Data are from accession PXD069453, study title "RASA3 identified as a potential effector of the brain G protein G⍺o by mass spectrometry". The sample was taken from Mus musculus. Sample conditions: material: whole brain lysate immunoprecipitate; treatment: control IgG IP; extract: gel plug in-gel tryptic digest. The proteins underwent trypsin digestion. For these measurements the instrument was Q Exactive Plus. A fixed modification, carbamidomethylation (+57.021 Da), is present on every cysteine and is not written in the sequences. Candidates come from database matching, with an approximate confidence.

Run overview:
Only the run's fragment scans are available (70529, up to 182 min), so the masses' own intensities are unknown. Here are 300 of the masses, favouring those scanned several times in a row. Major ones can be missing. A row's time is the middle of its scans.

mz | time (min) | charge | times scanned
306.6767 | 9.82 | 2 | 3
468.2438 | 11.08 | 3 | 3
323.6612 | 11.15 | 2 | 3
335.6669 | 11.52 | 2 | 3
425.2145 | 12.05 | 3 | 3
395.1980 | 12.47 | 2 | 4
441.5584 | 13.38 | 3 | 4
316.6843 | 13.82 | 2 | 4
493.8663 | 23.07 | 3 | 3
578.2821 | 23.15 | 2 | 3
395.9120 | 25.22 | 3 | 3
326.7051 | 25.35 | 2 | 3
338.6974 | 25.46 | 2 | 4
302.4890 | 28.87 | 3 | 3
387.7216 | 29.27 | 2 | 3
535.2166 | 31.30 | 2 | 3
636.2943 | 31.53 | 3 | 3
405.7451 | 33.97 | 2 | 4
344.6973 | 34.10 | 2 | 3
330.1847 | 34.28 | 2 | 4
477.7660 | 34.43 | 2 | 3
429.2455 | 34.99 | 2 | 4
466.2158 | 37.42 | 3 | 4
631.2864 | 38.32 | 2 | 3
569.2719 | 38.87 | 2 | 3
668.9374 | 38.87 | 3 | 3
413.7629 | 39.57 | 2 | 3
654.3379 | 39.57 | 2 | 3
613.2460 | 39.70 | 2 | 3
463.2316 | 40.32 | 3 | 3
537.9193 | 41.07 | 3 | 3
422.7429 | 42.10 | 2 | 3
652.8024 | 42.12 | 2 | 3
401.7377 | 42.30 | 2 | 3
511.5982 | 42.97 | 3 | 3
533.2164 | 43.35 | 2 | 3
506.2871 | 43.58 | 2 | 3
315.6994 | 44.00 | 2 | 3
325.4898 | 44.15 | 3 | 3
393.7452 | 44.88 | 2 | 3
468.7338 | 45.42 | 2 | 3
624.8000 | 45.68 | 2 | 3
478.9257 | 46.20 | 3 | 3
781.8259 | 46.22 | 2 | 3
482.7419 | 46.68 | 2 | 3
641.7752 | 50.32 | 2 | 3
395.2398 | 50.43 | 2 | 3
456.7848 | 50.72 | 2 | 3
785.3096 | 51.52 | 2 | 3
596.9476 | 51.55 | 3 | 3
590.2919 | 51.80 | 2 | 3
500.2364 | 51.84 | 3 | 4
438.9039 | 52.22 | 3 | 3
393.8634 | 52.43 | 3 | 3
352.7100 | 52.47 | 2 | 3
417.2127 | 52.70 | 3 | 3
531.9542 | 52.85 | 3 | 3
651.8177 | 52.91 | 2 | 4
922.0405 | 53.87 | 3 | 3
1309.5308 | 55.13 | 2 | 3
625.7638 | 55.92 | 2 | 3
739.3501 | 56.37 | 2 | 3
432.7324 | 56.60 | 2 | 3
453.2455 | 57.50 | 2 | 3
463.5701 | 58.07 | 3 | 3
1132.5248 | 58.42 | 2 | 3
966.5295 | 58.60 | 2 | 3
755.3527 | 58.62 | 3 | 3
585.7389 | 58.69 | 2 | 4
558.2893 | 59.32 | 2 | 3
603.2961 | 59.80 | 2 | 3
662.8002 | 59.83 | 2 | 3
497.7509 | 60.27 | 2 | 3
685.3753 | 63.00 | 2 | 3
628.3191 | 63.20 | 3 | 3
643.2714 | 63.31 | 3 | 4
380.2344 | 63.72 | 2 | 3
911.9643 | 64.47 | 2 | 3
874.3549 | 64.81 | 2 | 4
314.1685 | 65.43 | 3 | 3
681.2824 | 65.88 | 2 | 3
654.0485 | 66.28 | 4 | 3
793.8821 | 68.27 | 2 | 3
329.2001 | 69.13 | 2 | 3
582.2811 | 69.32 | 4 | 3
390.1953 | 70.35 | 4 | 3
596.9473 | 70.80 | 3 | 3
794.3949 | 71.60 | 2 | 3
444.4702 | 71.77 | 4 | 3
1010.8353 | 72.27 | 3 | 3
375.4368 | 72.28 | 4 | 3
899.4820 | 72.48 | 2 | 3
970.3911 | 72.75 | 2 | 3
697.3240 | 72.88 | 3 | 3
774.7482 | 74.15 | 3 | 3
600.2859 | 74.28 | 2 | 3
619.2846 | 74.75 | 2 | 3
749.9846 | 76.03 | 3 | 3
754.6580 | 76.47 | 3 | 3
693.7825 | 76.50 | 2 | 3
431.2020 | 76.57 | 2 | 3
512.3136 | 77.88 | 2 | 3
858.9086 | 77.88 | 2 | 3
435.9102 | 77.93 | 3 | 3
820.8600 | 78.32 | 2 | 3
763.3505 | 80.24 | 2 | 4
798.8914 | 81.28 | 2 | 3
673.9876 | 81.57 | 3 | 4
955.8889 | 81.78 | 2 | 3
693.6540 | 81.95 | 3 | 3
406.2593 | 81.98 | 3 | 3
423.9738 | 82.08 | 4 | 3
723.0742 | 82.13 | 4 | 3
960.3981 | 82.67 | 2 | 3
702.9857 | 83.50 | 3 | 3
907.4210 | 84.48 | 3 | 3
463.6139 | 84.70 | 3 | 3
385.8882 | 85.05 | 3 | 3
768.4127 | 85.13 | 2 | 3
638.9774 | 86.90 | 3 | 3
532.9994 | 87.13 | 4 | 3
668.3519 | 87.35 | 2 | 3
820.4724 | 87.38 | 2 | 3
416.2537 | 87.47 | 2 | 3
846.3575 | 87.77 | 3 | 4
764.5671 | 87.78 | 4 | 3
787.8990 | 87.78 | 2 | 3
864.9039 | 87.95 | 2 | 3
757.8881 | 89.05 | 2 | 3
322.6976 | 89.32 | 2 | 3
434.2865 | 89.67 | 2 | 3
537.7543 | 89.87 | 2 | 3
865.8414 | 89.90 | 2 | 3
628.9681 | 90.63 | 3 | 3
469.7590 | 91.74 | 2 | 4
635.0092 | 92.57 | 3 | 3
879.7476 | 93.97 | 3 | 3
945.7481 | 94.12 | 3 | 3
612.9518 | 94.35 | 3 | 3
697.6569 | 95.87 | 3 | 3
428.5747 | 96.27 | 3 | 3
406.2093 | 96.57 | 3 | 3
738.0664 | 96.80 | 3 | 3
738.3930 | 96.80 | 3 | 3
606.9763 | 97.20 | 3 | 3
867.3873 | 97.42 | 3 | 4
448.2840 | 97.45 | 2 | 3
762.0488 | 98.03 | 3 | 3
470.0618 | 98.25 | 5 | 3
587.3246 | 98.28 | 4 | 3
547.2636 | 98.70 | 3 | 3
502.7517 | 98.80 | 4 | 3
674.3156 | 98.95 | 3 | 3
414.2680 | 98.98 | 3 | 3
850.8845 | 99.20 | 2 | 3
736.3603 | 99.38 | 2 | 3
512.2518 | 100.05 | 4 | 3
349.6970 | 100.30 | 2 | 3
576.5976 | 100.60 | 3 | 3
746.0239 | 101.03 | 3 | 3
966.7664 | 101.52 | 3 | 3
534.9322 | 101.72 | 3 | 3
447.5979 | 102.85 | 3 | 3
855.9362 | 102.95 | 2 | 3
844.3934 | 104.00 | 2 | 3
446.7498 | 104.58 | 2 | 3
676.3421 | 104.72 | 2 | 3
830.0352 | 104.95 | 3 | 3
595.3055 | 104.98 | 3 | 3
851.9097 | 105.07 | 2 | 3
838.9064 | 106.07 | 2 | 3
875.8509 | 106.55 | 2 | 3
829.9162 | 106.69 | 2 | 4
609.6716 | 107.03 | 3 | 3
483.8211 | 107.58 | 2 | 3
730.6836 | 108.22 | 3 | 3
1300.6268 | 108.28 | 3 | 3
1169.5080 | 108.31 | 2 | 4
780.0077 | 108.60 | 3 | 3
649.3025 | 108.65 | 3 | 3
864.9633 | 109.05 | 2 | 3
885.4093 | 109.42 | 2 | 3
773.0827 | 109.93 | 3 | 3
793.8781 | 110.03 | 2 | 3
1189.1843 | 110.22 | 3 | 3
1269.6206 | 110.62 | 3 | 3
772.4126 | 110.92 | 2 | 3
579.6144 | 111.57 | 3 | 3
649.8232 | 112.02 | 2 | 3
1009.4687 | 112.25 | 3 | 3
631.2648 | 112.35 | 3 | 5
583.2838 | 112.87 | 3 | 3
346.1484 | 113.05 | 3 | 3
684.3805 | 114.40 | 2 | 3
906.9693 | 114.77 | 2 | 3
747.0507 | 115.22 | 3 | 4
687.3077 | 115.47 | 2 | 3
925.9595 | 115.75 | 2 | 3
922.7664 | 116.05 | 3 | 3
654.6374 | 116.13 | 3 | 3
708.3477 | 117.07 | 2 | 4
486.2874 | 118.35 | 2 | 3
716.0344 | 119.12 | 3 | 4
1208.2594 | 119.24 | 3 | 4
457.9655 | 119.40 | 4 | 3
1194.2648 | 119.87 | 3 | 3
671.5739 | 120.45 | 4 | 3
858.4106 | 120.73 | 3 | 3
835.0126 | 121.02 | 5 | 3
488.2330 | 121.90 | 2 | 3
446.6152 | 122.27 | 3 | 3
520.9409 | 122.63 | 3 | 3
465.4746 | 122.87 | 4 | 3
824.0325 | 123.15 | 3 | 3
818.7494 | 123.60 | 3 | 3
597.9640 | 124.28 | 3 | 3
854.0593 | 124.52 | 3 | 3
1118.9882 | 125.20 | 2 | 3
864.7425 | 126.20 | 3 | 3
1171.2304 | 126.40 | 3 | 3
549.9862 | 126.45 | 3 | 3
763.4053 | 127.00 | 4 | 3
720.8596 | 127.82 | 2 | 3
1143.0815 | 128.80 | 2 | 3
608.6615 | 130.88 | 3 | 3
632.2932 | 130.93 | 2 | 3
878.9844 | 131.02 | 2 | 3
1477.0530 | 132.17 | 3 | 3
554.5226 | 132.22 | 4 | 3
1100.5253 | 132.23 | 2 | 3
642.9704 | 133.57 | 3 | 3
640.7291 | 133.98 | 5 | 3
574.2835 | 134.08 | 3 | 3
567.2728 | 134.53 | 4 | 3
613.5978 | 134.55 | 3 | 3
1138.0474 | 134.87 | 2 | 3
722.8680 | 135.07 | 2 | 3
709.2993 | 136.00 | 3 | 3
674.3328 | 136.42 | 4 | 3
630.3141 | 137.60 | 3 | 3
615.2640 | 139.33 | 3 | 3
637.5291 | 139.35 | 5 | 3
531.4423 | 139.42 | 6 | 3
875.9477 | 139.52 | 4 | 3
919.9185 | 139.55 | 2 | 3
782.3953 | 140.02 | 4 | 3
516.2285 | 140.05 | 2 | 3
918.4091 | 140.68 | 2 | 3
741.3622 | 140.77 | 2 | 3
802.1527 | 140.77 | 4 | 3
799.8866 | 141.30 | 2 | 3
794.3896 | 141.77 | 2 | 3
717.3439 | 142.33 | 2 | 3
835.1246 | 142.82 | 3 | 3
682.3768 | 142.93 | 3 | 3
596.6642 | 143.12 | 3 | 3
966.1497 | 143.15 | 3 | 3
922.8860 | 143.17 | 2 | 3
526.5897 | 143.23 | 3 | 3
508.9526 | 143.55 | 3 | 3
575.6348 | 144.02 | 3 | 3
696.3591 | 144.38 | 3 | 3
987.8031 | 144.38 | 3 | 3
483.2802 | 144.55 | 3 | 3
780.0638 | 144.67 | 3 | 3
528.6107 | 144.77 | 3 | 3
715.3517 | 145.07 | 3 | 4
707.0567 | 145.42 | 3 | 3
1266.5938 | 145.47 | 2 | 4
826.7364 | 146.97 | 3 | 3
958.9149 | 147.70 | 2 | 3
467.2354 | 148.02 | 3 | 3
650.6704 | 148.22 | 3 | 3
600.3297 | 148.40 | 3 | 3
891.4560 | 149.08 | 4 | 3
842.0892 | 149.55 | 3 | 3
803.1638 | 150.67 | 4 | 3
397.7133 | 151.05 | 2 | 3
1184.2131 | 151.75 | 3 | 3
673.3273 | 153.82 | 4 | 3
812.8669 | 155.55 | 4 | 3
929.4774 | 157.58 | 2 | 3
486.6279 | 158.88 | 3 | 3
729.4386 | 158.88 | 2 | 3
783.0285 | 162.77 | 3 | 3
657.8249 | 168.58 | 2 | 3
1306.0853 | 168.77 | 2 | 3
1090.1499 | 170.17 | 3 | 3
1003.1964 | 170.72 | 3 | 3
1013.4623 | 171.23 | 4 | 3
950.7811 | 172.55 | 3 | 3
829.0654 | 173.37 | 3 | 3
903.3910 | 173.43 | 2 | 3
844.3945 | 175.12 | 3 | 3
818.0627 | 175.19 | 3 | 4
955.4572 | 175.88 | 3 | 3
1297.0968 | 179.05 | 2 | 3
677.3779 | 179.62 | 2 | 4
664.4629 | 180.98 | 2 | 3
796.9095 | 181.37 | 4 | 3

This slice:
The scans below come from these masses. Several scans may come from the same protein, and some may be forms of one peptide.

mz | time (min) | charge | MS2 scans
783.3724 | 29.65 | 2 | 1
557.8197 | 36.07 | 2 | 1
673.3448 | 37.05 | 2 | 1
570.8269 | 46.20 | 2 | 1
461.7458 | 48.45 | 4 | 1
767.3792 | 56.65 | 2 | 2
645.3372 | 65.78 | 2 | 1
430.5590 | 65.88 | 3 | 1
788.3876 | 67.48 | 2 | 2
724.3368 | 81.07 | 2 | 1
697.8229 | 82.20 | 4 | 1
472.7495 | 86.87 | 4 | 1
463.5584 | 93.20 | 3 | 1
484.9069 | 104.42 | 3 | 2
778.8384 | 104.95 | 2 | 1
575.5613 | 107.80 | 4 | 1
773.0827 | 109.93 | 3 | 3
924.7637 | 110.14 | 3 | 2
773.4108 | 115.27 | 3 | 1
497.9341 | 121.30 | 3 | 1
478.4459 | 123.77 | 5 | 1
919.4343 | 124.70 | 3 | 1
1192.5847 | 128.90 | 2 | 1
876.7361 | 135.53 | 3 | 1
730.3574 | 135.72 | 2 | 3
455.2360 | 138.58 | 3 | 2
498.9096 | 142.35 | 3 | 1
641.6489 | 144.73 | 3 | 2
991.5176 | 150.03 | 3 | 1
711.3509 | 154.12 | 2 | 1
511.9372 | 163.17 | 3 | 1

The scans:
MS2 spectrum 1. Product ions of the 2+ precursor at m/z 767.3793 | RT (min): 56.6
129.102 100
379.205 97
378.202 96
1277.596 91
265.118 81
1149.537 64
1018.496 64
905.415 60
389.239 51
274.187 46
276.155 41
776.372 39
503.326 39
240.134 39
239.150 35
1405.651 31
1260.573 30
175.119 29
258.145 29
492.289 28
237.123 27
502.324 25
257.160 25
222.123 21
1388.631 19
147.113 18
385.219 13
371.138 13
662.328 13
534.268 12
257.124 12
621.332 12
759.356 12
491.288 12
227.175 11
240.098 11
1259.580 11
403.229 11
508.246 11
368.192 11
Peak assignments: 175.119 is y1; 239.150 is b2-H2O; 240.134 is b2-NH3; 257.124 is int. QQ; 257.160 is b2; 274.187 is y2; 368.192 is b3-NH3; 385.219 is b3; 403.229 is y3; 534.268 is y4; 662.328 is y5; 776.372 is y6; 905.415 is y7; 1018.496 is y8; 1149.537 is y9; 1259.580 is y10-H2O; 1260.573 is b10; 1277.596 is y10; 1388.631 is y11-NH3; 1405.651 is y11
Shortlist:
- KQQMLENQMEVR	99%

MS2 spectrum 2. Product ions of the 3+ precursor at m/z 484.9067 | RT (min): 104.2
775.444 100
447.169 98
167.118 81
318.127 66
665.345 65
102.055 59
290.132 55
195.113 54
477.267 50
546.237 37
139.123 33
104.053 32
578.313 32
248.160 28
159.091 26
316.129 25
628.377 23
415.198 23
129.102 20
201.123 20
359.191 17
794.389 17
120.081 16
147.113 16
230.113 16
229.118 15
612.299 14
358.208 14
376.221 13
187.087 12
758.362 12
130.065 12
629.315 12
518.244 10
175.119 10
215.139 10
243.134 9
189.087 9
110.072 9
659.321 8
Peak assignments: 102.055 is immonium E; 104.053 is immonium M; 129.102 is y1-H2O; 147.113 is y1; 159.091 is immonium W; 189.087 is int. ST; 201.123 is int. EV-CO; 215.139 is int. LE-CO; 229.118 is int. EV; 230.113 is int. TQ; 243.134 is int. LE; 248.160 is y2; 290.132 is a2; 316.129 is int. WE; 318.127 is b2; 358.208 is y3-H2O; 359.191 is y3-NH3; 376.221 is y3; 415.198 is int. WEV; 447.169 is b3; 477.267 is y4; 518.244 is a4; 546.237 is b4; 578.313 is y5; 659.321 is b5; 665.345 is y6; 794.389 is y7
Shortlist:
- MWEVLESTTQTK	99%

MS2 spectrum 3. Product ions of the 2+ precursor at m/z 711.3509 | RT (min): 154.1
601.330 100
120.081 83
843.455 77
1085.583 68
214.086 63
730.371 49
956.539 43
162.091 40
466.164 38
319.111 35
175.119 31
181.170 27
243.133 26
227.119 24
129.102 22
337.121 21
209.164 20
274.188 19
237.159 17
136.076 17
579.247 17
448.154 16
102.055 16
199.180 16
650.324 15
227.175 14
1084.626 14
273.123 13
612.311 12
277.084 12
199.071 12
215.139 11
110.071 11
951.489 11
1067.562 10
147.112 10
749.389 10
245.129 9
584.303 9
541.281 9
Peak assignments: 102.055 is immonium E; 120.081 is immonium F; 162.091 is a1; 175.119 is y1; 199.180 is int. LL-CO; 215.139 is int. EL-CO; 227.175 is int. LL; 243.133 is int. EL; 273.123 is b2-CH4SO; 277.084 is int. M[+15.9949]E; 319.111 is b2-H2O; 337.121 is b2; 448.154 is b3-H2O; 466.164 is b3; 579.247 is b4; 584.303 is y5-NH3; 601.330 is y5; 730.371 is y6; 843.455 is y7; 956.539 is y8; 1067.562 is y9-H2O; 1085.583 is y9
Shortlist:
- [+42.0106]-FM[+15.9949]ELLEPLSER	85%

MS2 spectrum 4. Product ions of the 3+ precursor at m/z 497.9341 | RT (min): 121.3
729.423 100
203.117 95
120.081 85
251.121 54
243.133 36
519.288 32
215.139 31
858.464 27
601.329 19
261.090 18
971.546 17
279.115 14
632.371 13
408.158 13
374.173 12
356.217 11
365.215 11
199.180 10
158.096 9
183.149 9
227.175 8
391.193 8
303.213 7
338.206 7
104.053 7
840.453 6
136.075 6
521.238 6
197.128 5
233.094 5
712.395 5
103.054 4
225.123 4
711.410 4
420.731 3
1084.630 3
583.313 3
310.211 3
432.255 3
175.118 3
Peak assignments: 104.053 is immonium M; 120.081 is immonium F; 199.180 is int. LL-CO; 215.139 is int. EL-CO; 225.123 is int. EL-H2O; 227.175 is int. LL; 233.094 is int. ME-CO; 243.133 is int. EL; 251.121 is a2; 261.090 is int. ME; 279.115 is b2; 303.213 is y2; 338.206 is int. ELL-H2O; 356.217 is int. ELL; 365.215 is y6^2; 374.173 is int. MEL; 408.158 is b3; 420.731 is y7-H2O^2; 432.255 is y3; 519.288 is y4; 521.238 is b4; 632.371 is y5; 711.410 is y6-H2O; 712.395 is y6-NH3; 729.423 is y6; 840.453 is y7-H2O; 858.464 is y7; 971.546 is y8; 1084.630 is y9
Shortlist:
- FMELLEPLSERK	99%

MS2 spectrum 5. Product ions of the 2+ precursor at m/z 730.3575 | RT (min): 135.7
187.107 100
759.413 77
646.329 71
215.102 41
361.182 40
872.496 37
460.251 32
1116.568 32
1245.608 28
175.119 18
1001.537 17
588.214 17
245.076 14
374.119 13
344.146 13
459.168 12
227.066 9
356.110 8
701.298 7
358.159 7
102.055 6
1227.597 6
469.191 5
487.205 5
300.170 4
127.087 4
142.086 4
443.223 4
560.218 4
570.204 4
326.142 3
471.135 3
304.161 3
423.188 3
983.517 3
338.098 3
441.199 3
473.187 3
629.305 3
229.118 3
Peak assignments: 102.055 is immonium E; 175.119 is y1; 187.107 is a2; 215.102 is b2; 227.066 is int. ED-H2O; 229.118 is int. VE; 245.076 is int. ED; 300.170 is int. LW; 304.161 is y2; 344.146 is b3; 356.110 is int. EDE-H2O; 358.159 is int. DEI; 361.182 is y3; 374.119 is int. EDE; 443.223 is y4-NH3; 459.168 is b4; 460.251 is y4; 473.187 is int. VEDE; 487.205 is int. EDEI; 560.218 is a5; 570.204 is b5-H2O; 588.214 is b5; 629.305 is y5-NH3; 646.329 is y5; 701.298 is b6; 759.413 is y6; 872.496 is y7; 1001.537 is y8; 1116.568 is y9; 1227.597 is y10-H2O; 1245.608 is y10
Shortlist:
- DVEDEILWVGER	99%

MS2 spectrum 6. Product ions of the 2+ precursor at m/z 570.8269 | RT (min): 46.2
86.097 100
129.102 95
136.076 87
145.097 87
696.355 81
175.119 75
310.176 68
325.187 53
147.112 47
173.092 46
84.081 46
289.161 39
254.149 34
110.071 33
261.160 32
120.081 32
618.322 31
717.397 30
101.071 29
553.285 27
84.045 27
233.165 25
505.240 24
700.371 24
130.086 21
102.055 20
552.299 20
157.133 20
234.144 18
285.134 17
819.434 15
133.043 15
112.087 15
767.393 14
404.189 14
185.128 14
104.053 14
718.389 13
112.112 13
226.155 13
Peak assignments: 84.045 is immonium E-H2O; 86.097 is immonium L/I; 102.055 is immonium E; 112.087 is immonium R-NH3; 112.112 is a1; 175.119 is y1; 226.155 is a2; 254.149 is b2; 325.187 is b3; 700.371 is y6-NH3; 717.397 is y6
Shortlist:
- [+26.0157]-INAVVETGRR	85%

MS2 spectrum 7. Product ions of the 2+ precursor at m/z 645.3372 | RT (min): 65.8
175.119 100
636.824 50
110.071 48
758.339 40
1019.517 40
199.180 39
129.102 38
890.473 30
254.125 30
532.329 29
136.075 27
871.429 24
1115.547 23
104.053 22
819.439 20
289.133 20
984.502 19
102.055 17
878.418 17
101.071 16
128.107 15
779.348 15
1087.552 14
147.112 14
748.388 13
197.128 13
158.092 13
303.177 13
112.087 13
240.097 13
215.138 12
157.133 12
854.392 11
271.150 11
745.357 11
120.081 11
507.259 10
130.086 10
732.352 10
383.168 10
Peak assignments: 102.055 is immonium E; 104.053 is immonium M; 112.087 is immonium R-NH3; 158.092 is y1-NH3; 175.119 is y1; 254.125 is b2-NH3; 271.150 is b2; 289.133 is y2-NH3; 383.168 is b3-NH3; 532.329 is y4; 636.824 is precursor-NH3^2; 748.388 is y6; 758.339 is b7; 819.439 is y7; 854.392 is b8-NH3; 871.429 is b8; 890.473 is y8; 984.502 is b9; 1019.517 is y9; 1087.552 is a10; 1115.547 is b10
Shortlist:
- NREAASELLMR	99%

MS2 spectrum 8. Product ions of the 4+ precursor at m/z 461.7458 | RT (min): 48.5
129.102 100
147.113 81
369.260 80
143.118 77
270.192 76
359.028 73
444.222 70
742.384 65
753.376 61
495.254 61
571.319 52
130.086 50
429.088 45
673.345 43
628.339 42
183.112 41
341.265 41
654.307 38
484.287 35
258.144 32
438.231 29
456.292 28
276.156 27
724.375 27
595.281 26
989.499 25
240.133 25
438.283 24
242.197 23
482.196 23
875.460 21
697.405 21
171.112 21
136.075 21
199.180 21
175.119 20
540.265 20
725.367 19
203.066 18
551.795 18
Peak assignments: 129.102 is y1-H2O; 130.086 is y1-NH3; 147.113 is y1; 203.066 is int. SD; 242.197 is a2; 258.144 is y2-H2O; 270.192 is b2; 276.156 is y2; 341.265 is a3; 369.260 is b3; 438.231 is y7^2; 438.283 is b4-H2O; 456.292 is b4; 495.254 is y8^2; 551.795 is y9^2; 571.319 is b5; 628.339 is b6; 724.375 is b7-H2O; 742.384 is b7; 875.460 is y7; 989.499 is y8
Shortlist:
- RLVSDGNINSDRIQEK	99%

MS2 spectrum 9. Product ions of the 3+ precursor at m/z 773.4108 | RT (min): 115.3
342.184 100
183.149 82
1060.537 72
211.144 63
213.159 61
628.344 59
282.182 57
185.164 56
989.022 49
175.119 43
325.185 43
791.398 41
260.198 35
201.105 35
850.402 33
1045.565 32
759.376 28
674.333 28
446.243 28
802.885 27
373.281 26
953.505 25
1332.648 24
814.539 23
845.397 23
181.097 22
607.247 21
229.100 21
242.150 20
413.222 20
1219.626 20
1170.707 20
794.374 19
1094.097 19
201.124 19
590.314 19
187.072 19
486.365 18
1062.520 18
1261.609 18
Peak assignments: 201.105 is a2; 229.100 is b2; 260.198 is y2; 282.182 is int. PLA; 342.184 is b3; 373.281 is y3; 413.222 is b4; 486.365 is y4; 814.539 is y7; 953.505 is y17^2; 989.022 is y18^2; 1045.565 is y19^2; 1094.097 is y20^2; 1170.707 is y10
Shortlist:
- MPLATSTDHGHN[+0.9840]LQTVQLLIK	50%
- MPLATSTDHGHNLQ[+0.9840]TVQLLIK	35%

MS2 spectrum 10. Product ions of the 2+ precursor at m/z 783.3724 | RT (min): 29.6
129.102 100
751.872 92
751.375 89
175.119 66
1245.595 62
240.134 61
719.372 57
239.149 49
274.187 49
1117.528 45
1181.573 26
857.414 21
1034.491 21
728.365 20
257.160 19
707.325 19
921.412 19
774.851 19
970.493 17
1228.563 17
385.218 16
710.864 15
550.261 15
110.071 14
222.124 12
Compared with scan 1, the neutral mass is about 31.99 Da heavier. Shared peaks include scan 1's b2, b3, y1 and y2.
Peak assignments: 175.119 is y1; 239.149 is b2-H2O; 240.134 is b2-NH3; 257.160 is b2; 274.187 is y2; 385.218 is b3; 550.261 is y4; 728.365 is y6-CH4SO; 751.375 is precursor-CH4SO^2; 751.872 is precursor-CH4SO^2 isotope; 857.414 is y7-CH4SO; 921.412 is y7; 970.493 is y8-CH4SO; 1034.491 is y8; 1117.528 is y9-CH4SO; 1228.563 is b10-CH4SO
Shortlist:
- KQQM[+15.9949]LENQM[+15.9949]EVR	99%

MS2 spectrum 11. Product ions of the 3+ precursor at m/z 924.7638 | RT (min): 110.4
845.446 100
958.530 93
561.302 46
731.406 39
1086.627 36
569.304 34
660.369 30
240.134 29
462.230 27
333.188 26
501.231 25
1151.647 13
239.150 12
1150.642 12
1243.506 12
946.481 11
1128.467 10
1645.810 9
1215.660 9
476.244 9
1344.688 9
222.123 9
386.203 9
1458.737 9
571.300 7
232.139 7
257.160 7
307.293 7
Peak assignments: 232.139 is y2; 239.150 is b2-H2O; 240.134 is b2-NH3; 257.160 is b2; 333.188 is y3; 386.203 is b3; 462.230 is y4; 501.231 is b4; 561.302 is y5; 660.369 is y6; 731.406 is y7; 845.446 is y8; 958.530 is y9; 1086.627 is y10; 1128.467 is b9; 1215.660 is y11; 1243.506 is b10; 1458.737 is y13
Shortlist:
- KQEDFM[+15.9949]TTMDANEEKINAVVETGR	65%
- KQEDFMTTM[+15.9949]DANEEKINAVVETGR	35%

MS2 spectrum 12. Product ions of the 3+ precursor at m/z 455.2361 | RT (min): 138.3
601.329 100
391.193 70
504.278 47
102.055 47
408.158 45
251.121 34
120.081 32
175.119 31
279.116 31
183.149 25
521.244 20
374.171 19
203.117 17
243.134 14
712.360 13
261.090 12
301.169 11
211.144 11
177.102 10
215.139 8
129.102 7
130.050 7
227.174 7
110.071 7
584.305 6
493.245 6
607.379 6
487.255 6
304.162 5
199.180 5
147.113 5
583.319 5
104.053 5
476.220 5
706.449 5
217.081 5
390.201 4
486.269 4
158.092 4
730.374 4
Against scan 4, the neutral mass is about 128.09 Da lighter. The peaks in common include that scan's b2, b3 and b4. Shifted by that mass: that scan's y2 to 175.119 (y1 here), y3 to 304.162 (y2 here), y4 to 391.193 (y3 here), y5 to 504.278 (y4 here), y6 to 601.329 (y5 here).
Peak assignments: 102.055 is immonium E; 104.053 is immonium M; 120.081 is immonium F; 158.092 is y1-NH3; 175.119 is y1; 183.149 is int. PL-CO; 199.180 is int. LL-CO; 211.144 is int. PL; 215.139 is int. EL-CO; 217.081 is int. SE; 227.174 is int. LL; 243.134 is int. EL; 251.121 is a2; 261.090 is int. ME; 279.116 is b2; 301.169 is y5^2; 304.162 is y2; 374.171 is y3-NH3; 391.193 is y3; 408.158 is b3; 486.269 is y4-H2O; 487.255 is y4-NH3; 493.245 is a4; 504.278 is y4; 521.244 is b4; 583.319 is y5-H2O; 584.305 is y5-NH3; 601.329 is y5; 712.360 is y6-H2O; 730.374 is y6
Shortlist:
- FMELLEPLSER	99%

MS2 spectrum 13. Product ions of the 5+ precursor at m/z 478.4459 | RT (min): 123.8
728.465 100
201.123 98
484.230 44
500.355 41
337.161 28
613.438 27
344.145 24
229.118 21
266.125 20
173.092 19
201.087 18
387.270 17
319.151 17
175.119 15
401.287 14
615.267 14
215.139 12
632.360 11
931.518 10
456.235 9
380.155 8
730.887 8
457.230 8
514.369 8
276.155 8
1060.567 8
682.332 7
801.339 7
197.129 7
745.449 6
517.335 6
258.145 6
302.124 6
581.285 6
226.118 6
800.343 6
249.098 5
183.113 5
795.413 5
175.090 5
Peak assignments: 249.098 is b2-NH3; 258.145 is y2-H2O; 266.125 is b2; 276.155 is y2; 319.151 is b3-H2O; 337.161 is b3; 456.235 is a4; 484.230 is b4; 517.335 is y4; 615.267 is b5; 632.360 is y5; 730.887 is y12^2; 745.449 is y6; 931.518 is y7; 1060.567 is y8
Shortlist:
- HQAFMAELASNKEWLDKIEK	99%

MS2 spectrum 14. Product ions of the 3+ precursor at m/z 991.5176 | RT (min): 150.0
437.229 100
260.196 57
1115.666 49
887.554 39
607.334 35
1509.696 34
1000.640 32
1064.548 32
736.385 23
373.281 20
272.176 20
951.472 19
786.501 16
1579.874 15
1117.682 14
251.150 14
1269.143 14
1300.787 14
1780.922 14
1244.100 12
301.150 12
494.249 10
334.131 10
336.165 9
Peak assignments: 251.150 is int. LH; 260.196 is y2; 272.176 is a2; 301.150 is int. GKD; 373.281 is y3; 437.229 is b3; 494.249 is b4; 607.334 is b5; 736.385 is b6; 786.501 is y7; 887.554 is y8; 951.472 is b8; 1000.640 is y9; 1064.548 is b9; 1115.666 is y10; 1244.100 is b22^2; 1300.787 is y12; 1509.696 is b13; 1780.922 is y16
Shortlist:
- WLHGLESQIQSDDYGKDLTSVNILLK	99%

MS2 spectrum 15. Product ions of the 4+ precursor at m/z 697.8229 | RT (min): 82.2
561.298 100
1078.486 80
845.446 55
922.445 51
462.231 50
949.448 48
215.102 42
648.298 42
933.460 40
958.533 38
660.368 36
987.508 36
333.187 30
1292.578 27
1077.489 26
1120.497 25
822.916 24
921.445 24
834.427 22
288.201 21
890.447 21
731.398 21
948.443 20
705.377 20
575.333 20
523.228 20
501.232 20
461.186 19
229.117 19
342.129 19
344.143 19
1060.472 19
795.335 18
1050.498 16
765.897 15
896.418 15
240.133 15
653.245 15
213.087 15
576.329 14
Peak assignments: 240.133 is b2-NH3; 333.187 is y3; 462.231 is y4; 501.232 is b4; 561.298 is y5; 648.298 is b5; 660.368 is y6; 731.398 is y7; 795.335 is b6; 822.916 is y15^2; 845.446 is y8; 958.533 is y9
Shortlist:
- KQEDFM[+15.9949]TTM[+15.9949]DANEEKINAVVETGR	99%

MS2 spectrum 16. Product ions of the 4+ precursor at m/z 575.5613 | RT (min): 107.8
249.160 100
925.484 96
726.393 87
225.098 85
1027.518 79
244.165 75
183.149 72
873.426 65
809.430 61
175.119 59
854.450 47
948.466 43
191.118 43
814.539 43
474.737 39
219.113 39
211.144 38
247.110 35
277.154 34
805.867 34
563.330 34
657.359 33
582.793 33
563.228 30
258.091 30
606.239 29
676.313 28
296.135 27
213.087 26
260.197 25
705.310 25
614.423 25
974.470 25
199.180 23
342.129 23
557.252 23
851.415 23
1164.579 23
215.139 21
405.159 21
Peak assignments: 260.197 is y2; 614.423 is y5; 814.539 is y7
Shortlist:
- MPLAT[-18.0106]STDHGHNLQTVQLLIK	10%
- MPLATST[-18.0106]DHGHNLQTVQLLIK	10%
- MPLATSTD[-18.0106]HGHNLQTVQLLIK	5%
- MPLATS[-18.0106]TDHGHNLQTVQLLIK	5%

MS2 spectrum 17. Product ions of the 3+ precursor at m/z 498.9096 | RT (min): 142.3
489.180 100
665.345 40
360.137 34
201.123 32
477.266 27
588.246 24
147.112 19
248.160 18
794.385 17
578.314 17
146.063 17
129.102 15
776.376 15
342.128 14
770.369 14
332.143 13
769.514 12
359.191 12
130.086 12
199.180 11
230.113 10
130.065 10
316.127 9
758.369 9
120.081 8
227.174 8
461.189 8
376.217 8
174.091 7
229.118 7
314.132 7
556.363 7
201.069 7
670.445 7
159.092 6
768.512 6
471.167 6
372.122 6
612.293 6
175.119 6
Against scan 2, the neutral mass is about 42.01 Da heavier. The peaks in common include that scan's y1, y2, y3, y4, y5, y6 and y7. Shifted by that mass: scan 2's b2 to 360.137, b3 to 489.180, b4 to 588.246.
Peak assignments: 129.102 is y1-H2O; 130.086 is y1-NH3; 146.063 is a1; 147.112 is y1; 159.092 is immonium W; 201.123 is int. EV-CO; 229.118 is int. EV; 230.113 is int. TQ; 248.160 is y2; 316.127 is int. WE; 332.143 is a2; 342.128 is b2-H2O; 359.191 is y3-NH3; 360.137 is b2; 376.217 is y3; 461.189 is a3; 471.167 is b3-H2O; 477.266 is y4; 489.180 is b3; 578.314 is y5; 588.246 is b4; 665.345 is y6; 776.376 is y7-H2O; 794.385 is y7
Shortlist:
- [+42.0106]-MWEVLESTTQTK	85%

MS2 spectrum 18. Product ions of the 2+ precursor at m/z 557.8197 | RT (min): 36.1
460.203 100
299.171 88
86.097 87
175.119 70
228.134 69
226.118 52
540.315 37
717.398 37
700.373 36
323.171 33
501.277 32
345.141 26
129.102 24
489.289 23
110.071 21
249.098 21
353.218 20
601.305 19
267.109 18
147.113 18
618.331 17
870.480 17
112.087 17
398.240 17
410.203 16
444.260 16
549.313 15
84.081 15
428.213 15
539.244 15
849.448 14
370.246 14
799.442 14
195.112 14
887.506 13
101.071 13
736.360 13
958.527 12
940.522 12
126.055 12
Relative to scan 6, this peptide measures about 26.01 Da lighter. Shared peaks include that scan's y1 and y6. Moved by the same mass: that scan's b2 to 228.134, b3 to 299.171.
Peak assignments: 86.097 is immonium L/I; 112.087 is immonium R-NH3; 175.119 is y1; 228.134 is b2; 299.171 is b3; 370.246 is a4; 398.240 is b4; 444.260 is y8^2; 489.289 is y4; 501.277 is y9^2; 601.305 is y5-NH3; 618.331 is y5; 700.373 is y6-NH3; 717.398 is y6; 799.442 is y7-NH3; 870.480 is y8-NH3; 887.506 is y8; 940.522 is b9
Shortlist:
- INAVVETGRR	99%

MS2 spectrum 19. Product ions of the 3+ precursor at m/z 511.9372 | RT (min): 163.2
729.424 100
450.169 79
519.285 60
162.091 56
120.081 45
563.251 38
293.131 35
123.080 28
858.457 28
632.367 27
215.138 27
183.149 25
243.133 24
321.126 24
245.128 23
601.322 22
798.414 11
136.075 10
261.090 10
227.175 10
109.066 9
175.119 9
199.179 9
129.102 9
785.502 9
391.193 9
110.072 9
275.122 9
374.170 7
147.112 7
Relative to scan 4, the neutral mass is about 42.01 Da heavier. Recurring here: scan 4's y4, y5, y6 and y7. Moved by the same mass: scan 4's b2 to 321.126, b3 to 450.169, b4 to 563.251.
Peak assignments: 120.081 is immonium F; 129.102 is y1-H2O; 147.112 is y1; 199.179 is int. LL-CO; 215.138 is int. EL-CO; 227.175 is int. LL; 243.133 is int. EL; 293.131 is a2; 321.126 is b2; 450.169 is b3; 519.285 is y4; 563.251 is b4; 632.367 is y5; 729.424 is y6; 858.457 is y7
Shortlist:
- [+26.0157]-FM[+15.9949]ELLEPLSERK	90%

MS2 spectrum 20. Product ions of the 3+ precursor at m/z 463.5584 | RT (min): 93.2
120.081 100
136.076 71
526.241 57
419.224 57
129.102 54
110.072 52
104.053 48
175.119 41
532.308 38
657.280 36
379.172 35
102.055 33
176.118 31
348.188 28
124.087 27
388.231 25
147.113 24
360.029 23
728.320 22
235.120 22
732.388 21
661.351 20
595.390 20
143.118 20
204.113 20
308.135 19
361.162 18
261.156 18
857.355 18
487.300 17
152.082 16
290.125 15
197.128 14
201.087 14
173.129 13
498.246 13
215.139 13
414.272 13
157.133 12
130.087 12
Peak assignments: 102.055 is immonium E; 104.053 is immonium M; 110.072 is immonium H; 120.081 is immonium F; 129.102 is y1-H2O; 130.087 is y1-NH3; 147.113 is y1; 152.082 is a1; 201.087 is int. AE; 261.156 is y2; 290.125 is b2-H2O; 308.135 is b2; 348.188 is y3; 361.162 is b3-H2O; 379.172 is b3; 419.224 is y4; 498.246 is a4; 526.241 is b4; 532.308 is y5; 657.280 is b5; 661.351 is y6; 728.320 is b6; 732.388 is y7; 857.355 is b7
Shortlist:
- [+42.0106]-HQAFMAELASNK	85%

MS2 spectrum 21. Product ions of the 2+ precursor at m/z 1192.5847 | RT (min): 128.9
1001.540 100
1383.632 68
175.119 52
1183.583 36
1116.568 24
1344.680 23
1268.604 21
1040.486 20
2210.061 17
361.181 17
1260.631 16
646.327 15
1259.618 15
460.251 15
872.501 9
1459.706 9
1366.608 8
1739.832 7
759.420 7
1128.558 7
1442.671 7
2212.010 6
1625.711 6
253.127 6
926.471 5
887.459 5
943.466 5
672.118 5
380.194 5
Relative to scan 5, the neutral mass is about 924.45 Da heavier. Shared peaks include scan 5's y1, y3, y4, y5, y6, y7, y8 and y9. Shifted by that mass: that scan's b3 to 1268.604 (b10 here), b4 to 1383.632 (b11 here).
Peak assignments: 175.119 is y1; 361.181 is y3; 380.194 is b3; 460.251 is y4; 646.327 is y5; 759.420 is y6; 872.501 is y7; 1001.540 is y8; 1040.486 is b8; 1116.568 is y9; 1183.583 is precursor-H2O^2; 1268.604 is b10; 1344.680 is y11; 1366.608 is b11-NH3; 1383.632 is b11; 1442.671 is y12-NH3; 1459.706 is y12; 2210.061 is b18
Shortlist:
- EIHQFNRDVEDEILWVGER	99%

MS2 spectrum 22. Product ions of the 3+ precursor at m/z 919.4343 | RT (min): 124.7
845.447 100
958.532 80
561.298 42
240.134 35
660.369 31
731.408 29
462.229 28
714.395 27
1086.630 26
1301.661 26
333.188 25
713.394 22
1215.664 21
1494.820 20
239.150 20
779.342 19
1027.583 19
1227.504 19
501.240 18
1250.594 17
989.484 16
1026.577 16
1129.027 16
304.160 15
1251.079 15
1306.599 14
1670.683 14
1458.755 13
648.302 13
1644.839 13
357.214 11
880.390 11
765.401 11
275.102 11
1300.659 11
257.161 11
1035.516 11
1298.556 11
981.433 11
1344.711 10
Relative to scan 15, the neutral mass is about 31.98 Da lighter. Shared peaks include that scan's b5, y3, y4, y5, y6, y7, y8 and y9.
Peak assignments: 239.150 is b2-H2O; 240.134 is b2-NH3; 257.161 is b2; 333.188 is y3; 462.229 is y4; 501.240 is b4; 561.298 is y5; 648.302 is b5; 660.369 is y6; 713.394 is y7-H2O; 731.408 is y7; 765.401 is y14^2; 779.342 is b6; 845.447 is y8; 880.390 is b7; 958.532 is y9; 981.433 is b8; 989.484 is y18^2; 1086.630 is y10; 1215.664 is y11; 1227.504 is b10; 1250.594 is y22^2; 1298.556 is b11; 1344.711 is y12; 1458.755 is y13; 1644.839 is y15; 1670.683 is b14
Shortlist:
- KQEDFMTTMDANEEKINAVVETGR	99%

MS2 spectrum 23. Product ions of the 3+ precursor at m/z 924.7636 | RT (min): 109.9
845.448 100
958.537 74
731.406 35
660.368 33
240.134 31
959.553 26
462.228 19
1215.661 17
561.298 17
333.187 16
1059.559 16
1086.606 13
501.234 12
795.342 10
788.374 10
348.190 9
Against scan 15, this peptide measures about 15.99 Da lighter. Recurring here: that scan's b6, y3, y4, y5, y6, y7, y8 and y9.
Peak assignments: 240.134 is b2-NH3; 333.187 is y3; 462.228 is y4; 501.234 is b4; 561.298 is y5; 660.368 is y6; 731.406 is y7; 795.342 is b6; 845.448 is y8; 958.537 is y9; 1086.606 is y10; 1215.661 is y11
Shortlist:
- KQEDFM[+15.9949]TTMDANEEKINAVVETGR	65%
- KQEDFMTTM[+15.9949]DANEEKINAVVETGR	25%

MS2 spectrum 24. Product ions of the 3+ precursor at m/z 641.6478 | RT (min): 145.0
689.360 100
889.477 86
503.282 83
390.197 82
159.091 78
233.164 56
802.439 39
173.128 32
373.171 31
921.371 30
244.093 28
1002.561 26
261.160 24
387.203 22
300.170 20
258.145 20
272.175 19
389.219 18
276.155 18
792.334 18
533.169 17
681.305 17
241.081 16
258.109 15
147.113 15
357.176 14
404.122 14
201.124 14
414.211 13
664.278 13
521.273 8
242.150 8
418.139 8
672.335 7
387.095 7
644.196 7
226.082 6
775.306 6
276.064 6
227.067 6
Peak assignments: 147.113 is y1; 159.091 is immonium W; 173.128 is int. LS-CO; 201.124 is int. LS; 233.164 is a2; 242.150 is int. LQ; 244.093 is int. QD; 258.109 is int. QE; 258.145 is y2-H2O; 261.160 is b2; 272.175 is int. LW-CO; 276.064 is int. DC; 276.155 is y2; 300.170 is int. LW; 357.176 is int. LQD; 373.171 is y3-NH3; 387.203 is int. SLW; 389.219 is b3; 390.197 is y3; 404.122 is int. QDC; 414.211 is int. WIN; 418.139 is int. CQE; 503.282 is y4; 533.169 is int. DCQE; 664.278 is b5; 672.335 is y5-NH3; 689.360 is y5; 775.306 is b6-NH3; 792.334 is b6; 802.439 is y6; 889.477 is y7; 921.371 is b7; 1002.561 is y8
Shortlist:
- FLQDCQELSLWINEK	99%

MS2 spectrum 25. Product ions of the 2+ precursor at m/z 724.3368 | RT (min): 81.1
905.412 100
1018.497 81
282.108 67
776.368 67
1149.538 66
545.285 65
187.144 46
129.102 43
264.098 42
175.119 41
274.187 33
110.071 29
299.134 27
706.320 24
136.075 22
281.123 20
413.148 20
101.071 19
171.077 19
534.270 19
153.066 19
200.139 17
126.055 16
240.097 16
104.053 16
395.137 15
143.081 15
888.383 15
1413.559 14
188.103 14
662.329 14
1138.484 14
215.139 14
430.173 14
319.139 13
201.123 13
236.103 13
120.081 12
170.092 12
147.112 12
Compared with scan 1, this peptide measures about 86.08 Da lighter. Shared peaks include scan 1's y1, y2, y4, y5, y6, y7, y8 and y9. Moved by the same mass: that scan's b2 to 171.077 (b1 here), b3 to 299.134 (b2 here).
Peak assignments: 101.071 is immonium Q; 104.053 is immonium M; 143.081 is a1; 171.077 is b1; 175.119 is y1; 274.187 is y2; 281.123 is b2-H2O; 282.108 is b2-NH3; 299.134 is b2; 413.148 is b3-NH3; 430.173 is b3; 534.270 is y4; 662.329 is y5; 776.368 is y6; 888.383 is y7-NH3; 905.412 is y7; 1018.497 is y8; 1149.538 is y9
Shortlist:
- [+42.0106]-QQMLENQMEVR	70%

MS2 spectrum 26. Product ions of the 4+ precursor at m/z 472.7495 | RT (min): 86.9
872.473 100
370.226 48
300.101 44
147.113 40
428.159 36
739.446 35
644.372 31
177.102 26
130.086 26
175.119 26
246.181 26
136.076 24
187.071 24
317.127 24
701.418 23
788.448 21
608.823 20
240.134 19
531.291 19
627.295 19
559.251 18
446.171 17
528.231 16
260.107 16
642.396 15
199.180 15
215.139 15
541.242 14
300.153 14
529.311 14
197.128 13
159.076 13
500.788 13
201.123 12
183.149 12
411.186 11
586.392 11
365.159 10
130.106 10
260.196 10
Peak assignments: 130.086 is y1-NH3; 147.113 is y1; 159.076 is a2; 187.071 is b2; 201.123 is int. IS; 246.181 is y2; 260.107 is int. MQ; 300.101 is b3-H2O; 300.153 is int. EAV; 317.127 is int. GMQ; 428.159 is b4-H2O; 446.171 is b4; 500.788 is y9^2; 528.231 is int. PETEA; 541.242 is b5-H2O; 559.251 is b5; 608.823 is y11^2; 627.295 is int. PETEAV; 872.473 is y8
Shortlist:
- EGMQLISEKPETEAVVK	99%

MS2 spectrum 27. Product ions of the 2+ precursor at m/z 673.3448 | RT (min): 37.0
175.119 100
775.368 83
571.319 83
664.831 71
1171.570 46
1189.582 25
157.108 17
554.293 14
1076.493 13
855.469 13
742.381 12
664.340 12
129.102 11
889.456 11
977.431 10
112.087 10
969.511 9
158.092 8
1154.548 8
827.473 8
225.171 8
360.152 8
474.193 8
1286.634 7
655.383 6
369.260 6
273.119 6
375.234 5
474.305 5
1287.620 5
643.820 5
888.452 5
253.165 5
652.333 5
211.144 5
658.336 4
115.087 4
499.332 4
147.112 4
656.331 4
Relative to scan 8, the neutral mass is about 498.28 Da lighter. Recurring here: that scan's b3, b5 and b7.
Peak assignments: 112.087 is immonium R-NH3; 157.108 is y1-H2O; 158.092 is y1-NH3; 175.119 is y1; 253.165 is b2-NH3; 273.119 is y2-NH3; 360.152 is y3-NH3; 369.260 is b3; 474.193 is y4-NH3; 554.293 is b5-NH3; 571.319 is b5; 664.340 is precursor-H2O^2; 664.831 is precursor-NH3^2; 742.381 is b7; 775.368 is y7; 827.473 is a8; 855.469 is b8; 969.511 is b9; 977.431 is y9; 1076.493 is y10; 1154.548 is b11-NH3; 1171.570 is b11; 1189.582 is y11
Shortlist:
- RLVSDGNINSDR	99%

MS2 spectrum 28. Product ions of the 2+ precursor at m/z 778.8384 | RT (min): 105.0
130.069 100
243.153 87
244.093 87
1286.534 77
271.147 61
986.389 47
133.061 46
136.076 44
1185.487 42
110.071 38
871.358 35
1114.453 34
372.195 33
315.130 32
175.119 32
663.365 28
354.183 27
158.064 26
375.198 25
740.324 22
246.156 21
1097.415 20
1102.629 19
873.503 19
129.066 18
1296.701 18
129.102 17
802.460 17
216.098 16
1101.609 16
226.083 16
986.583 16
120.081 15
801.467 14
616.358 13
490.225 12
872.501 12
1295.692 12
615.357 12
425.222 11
Peak assignments: 130.069 is a1; 136.076 is immonium Y; 158.064 is b1; 175.119 is y1; 216.098 is int. QD-CO; 243.153 is a2; 244.093 is int. QD; 246.156 is y2; 271.147 is b2; 315.130 is int. AQD; 354.183 is b3-H2O; 372.195 is b3; 375.198 is y3; 425.222 is b4-H2O; 490.225 is y4; 740.324 is y6; 871.358 is y7; 986.389 is y8; 1097.415 is y9-NH3; 1114.453 is y9; 1185.487 is y10; 1286.534 is y11
Shortlist:
- [+26.0157]-MLTAQDMSYDEAR	85%

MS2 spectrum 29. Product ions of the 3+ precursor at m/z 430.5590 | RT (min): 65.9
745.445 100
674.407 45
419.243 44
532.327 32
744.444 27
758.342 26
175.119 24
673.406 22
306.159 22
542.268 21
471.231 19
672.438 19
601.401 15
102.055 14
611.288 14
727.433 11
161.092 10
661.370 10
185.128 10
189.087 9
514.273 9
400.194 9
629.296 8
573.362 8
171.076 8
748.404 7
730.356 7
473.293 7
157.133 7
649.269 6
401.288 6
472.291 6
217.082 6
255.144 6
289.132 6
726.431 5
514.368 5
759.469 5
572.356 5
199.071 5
Same neutral mass as scan 7, in a different charge state and at about the same time. Recurring here: that scan's b7, y1, y4 and y6.
Peak assignments: 102.055 is immonium E; 175.119 is y1; 289.132 is y2-NH3; 306.159 is y2; 400.194 is b3; 419.243 is y3; 471.231 is b4; 514.273 is a5; 532.327 is y4; 542.268 is b5; 611.288 is b6-H2O; 629.296 is b6; 661.370 is y5; 748.404 is y6; 758.342 is b7
Shortlist:
- NREAASELLMR	99%

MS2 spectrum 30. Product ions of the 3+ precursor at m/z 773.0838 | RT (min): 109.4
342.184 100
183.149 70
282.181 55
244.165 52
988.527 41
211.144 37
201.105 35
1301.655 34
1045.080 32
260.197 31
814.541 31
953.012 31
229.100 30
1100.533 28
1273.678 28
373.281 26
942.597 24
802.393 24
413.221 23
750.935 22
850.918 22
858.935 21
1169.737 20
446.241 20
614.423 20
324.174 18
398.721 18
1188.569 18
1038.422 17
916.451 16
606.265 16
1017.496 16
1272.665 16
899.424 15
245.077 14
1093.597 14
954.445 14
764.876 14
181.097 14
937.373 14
Peak assignments: 183.149 is int. PL-CO; 201.105 is a2; 211.144 is int. PL; 229.100 is b2; 260.197 is y2; 282.181 is int. PLA; 324.174 is b3-H2O; 342.184 is b3; 373.281 is y3; 413.221 is b4; 614.423 is y5; 750.935 is y13^2; 814.541 is y7; 942.597 is y8; 953.012 is y17^2; 988.527 is y18^2; 1045.080 is y19^2; 1093.597 is y20^2
Shortlist:
- MPLATSTDHGHNLQTVQLLIK	99%

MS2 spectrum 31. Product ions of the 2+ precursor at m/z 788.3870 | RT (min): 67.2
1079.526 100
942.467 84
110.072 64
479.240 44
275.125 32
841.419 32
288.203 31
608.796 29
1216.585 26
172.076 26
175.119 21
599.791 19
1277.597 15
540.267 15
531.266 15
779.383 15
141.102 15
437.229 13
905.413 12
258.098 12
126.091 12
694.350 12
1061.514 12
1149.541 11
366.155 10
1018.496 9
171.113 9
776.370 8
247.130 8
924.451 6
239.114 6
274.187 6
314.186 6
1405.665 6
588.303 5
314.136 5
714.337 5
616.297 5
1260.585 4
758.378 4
Compared with scan 1, this peptide measures about 42.02 Da heavier. Shared peaks include scan 1's y1, y2, y6, y7, y8, y9, y10 and y11.
Peak assignments: 171.113 is b1; 175.119 is y1; 274.187 is y2; 776.370 is y6; 779.383 is precursor-H2O^2; 905.413 is y7; 1018.496 is y8; 1149.541 is y9; 1277.597 is y10; 1405.665 is y11
Shortlist:
- [+42.0106]-KQQMLENQMEVR	85%

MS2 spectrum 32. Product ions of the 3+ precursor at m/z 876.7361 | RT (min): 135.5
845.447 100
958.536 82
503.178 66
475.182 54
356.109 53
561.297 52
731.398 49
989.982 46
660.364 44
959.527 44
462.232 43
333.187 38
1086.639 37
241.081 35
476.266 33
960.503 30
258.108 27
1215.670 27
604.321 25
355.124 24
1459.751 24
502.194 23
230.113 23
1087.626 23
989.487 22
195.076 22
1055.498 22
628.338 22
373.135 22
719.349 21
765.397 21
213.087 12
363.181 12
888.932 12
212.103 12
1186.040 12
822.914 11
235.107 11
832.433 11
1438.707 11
Relative to scan 22, the neutral mass is about 128.09 Da lighter. The peaks in common include that scan's y6, y7, y8, y9, y10, y11, y14^2 and y18^2. Shifted by that mass: that scan's b4 to 373.135 (b3 here).
Peak assignments: 230.113 is a2; 241.081 is b2-NH3; 258.108 is b2; 333.187 is y3; 355.124 is b3-H2O; 356.109 is b3-NH3; 373.135 is b3; 462.232 is y4; 502.194 is b4-H2O; 503.178 is b4-NH3; 561.297 is y5; 660.364 is y6; 731.398 is y7; 765.397 is y14^2; 822.914 is y15^2; 845.447 is y8; 958.536 is y9; 989.487 is y18^2; 989.982 is y18^2 isotope; 1086.639 is y10; 1186.040 is y21^2; 1215.670 is y11
Shortlist:
- QEDFMTTMDANEEKINAVVETGR	99%

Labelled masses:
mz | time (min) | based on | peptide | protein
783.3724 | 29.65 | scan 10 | KQQM[+15.9949]LENQM[+15.9949]EVR | Sptbn1
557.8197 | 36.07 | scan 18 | INAVVETGRR | Sptbn1
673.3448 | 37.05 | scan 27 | RLVSDGNINSDR | Sptbn1
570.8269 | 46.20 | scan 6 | [+26.0157]-INAVVETGRR | Sptbn1
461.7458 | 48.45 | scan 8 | RLVSDGNINSDRIQEK | Sptbn1
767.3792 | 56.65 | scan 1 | KQQMLENQMEVR | Sptbn1
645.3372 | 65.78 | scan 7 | NREAASELLMR | Sptbn1
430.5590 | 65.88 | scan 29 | NREAASELLMR | Sptbn1
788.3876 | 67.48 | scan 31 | [+42.0106]-KQQMLENQMEVR | Sptbn1
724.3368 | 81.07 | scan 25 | [+42.0106]-QQMLENQMEVR (uncertain) | Sptbn1, if the peptide is right
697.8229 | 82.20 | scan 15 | KQEDFM[+15.9949]TTM[+15.9949]DANEEKINAVVETGR | Sptbn1
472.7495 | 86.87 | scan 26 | EGMQLISEKPETEAVVK | Sptbn1
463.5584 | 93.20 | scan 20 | [+42.0106]-HQAFMAELASNK | Sptbn1
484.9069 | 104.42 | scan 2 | MWEVLESTTQTK | Sptbn1
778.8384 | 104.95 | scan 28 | [+26.0157]-MLTAQDMSYDEAR | Sptbn1
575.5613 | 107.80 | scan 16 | MPLAT[-18.0106]STDHGHNLQTVQLLIK (only a guess) | Sptbn1, if the peptide is right
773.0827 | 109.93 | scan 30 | MPLATSTDHGHNLQTVQLLIK | Sptbn1
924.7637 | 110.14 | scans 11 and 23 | KQEDFM[+15.9949]TTMDANEEKINAVVETGR (site uncertain) | Sptbn1
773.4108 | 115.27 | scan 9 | MPLATSTDHGHN[+0.9840]LQTVQLLIK (site uncertain) | Sptbn1
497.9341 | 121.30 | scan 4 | FMELLEPLSERK | Sptbn1
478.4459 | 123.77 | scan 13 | HQAFMAELASNKEWLDKIEK | Sptbn1
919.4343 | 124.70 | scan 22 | KQEDFMTTMDANEEKINAVVETGR | Sptbn1
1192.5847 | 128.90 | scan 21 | EIHQFNRDVEDEILWVGER | Sptbn1
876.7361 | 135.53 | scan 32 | QEDFMTTMDANEEKINAVVETGR | Sptbn1
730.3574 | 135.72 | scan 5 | DVEDEILWVGER | Sptbn1
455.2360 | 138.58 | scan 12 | FMELLEPLSER | Sptbn1
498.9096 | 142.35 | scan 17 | [+42.0106]-MWEVLESTTQTK | Sptbn1
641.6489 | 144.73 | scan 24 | FLQDCQELSLWINEK | Sptbn1
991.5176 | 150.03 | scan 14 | WLHGLESQIQSDDYGKDLTSVNILLK | Sptbn1
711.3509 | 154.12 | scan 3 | [+42.0106]-FM[+15.9949]ELLEPLSER | Sptbn1
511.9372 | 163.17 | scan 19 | [+26.0157]-FM[+15.9949]ELLEPLSERK | Sptbn1

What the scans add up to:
- Scans 1, 2, 3, 4, 5, 6, 7, 8, 9, 10, 11, 12, 13, 14, 15, 17, 18, 19, 20, 21, 22, 23, 24, 26, 27, 28, 29, 30, 31 and 32: 19 peptides of Spectrin beta chain, non-erythrocytic 1 (Sptbn1, Q62261). These scans cover residues 1210-1249, 1260-1270, 1280-1307, 1316-1352, 1361-1372, 1395-1432, 1467-1478 and 1486-1525 of its 2363 residues. Scans 16 and 25 may belong here too.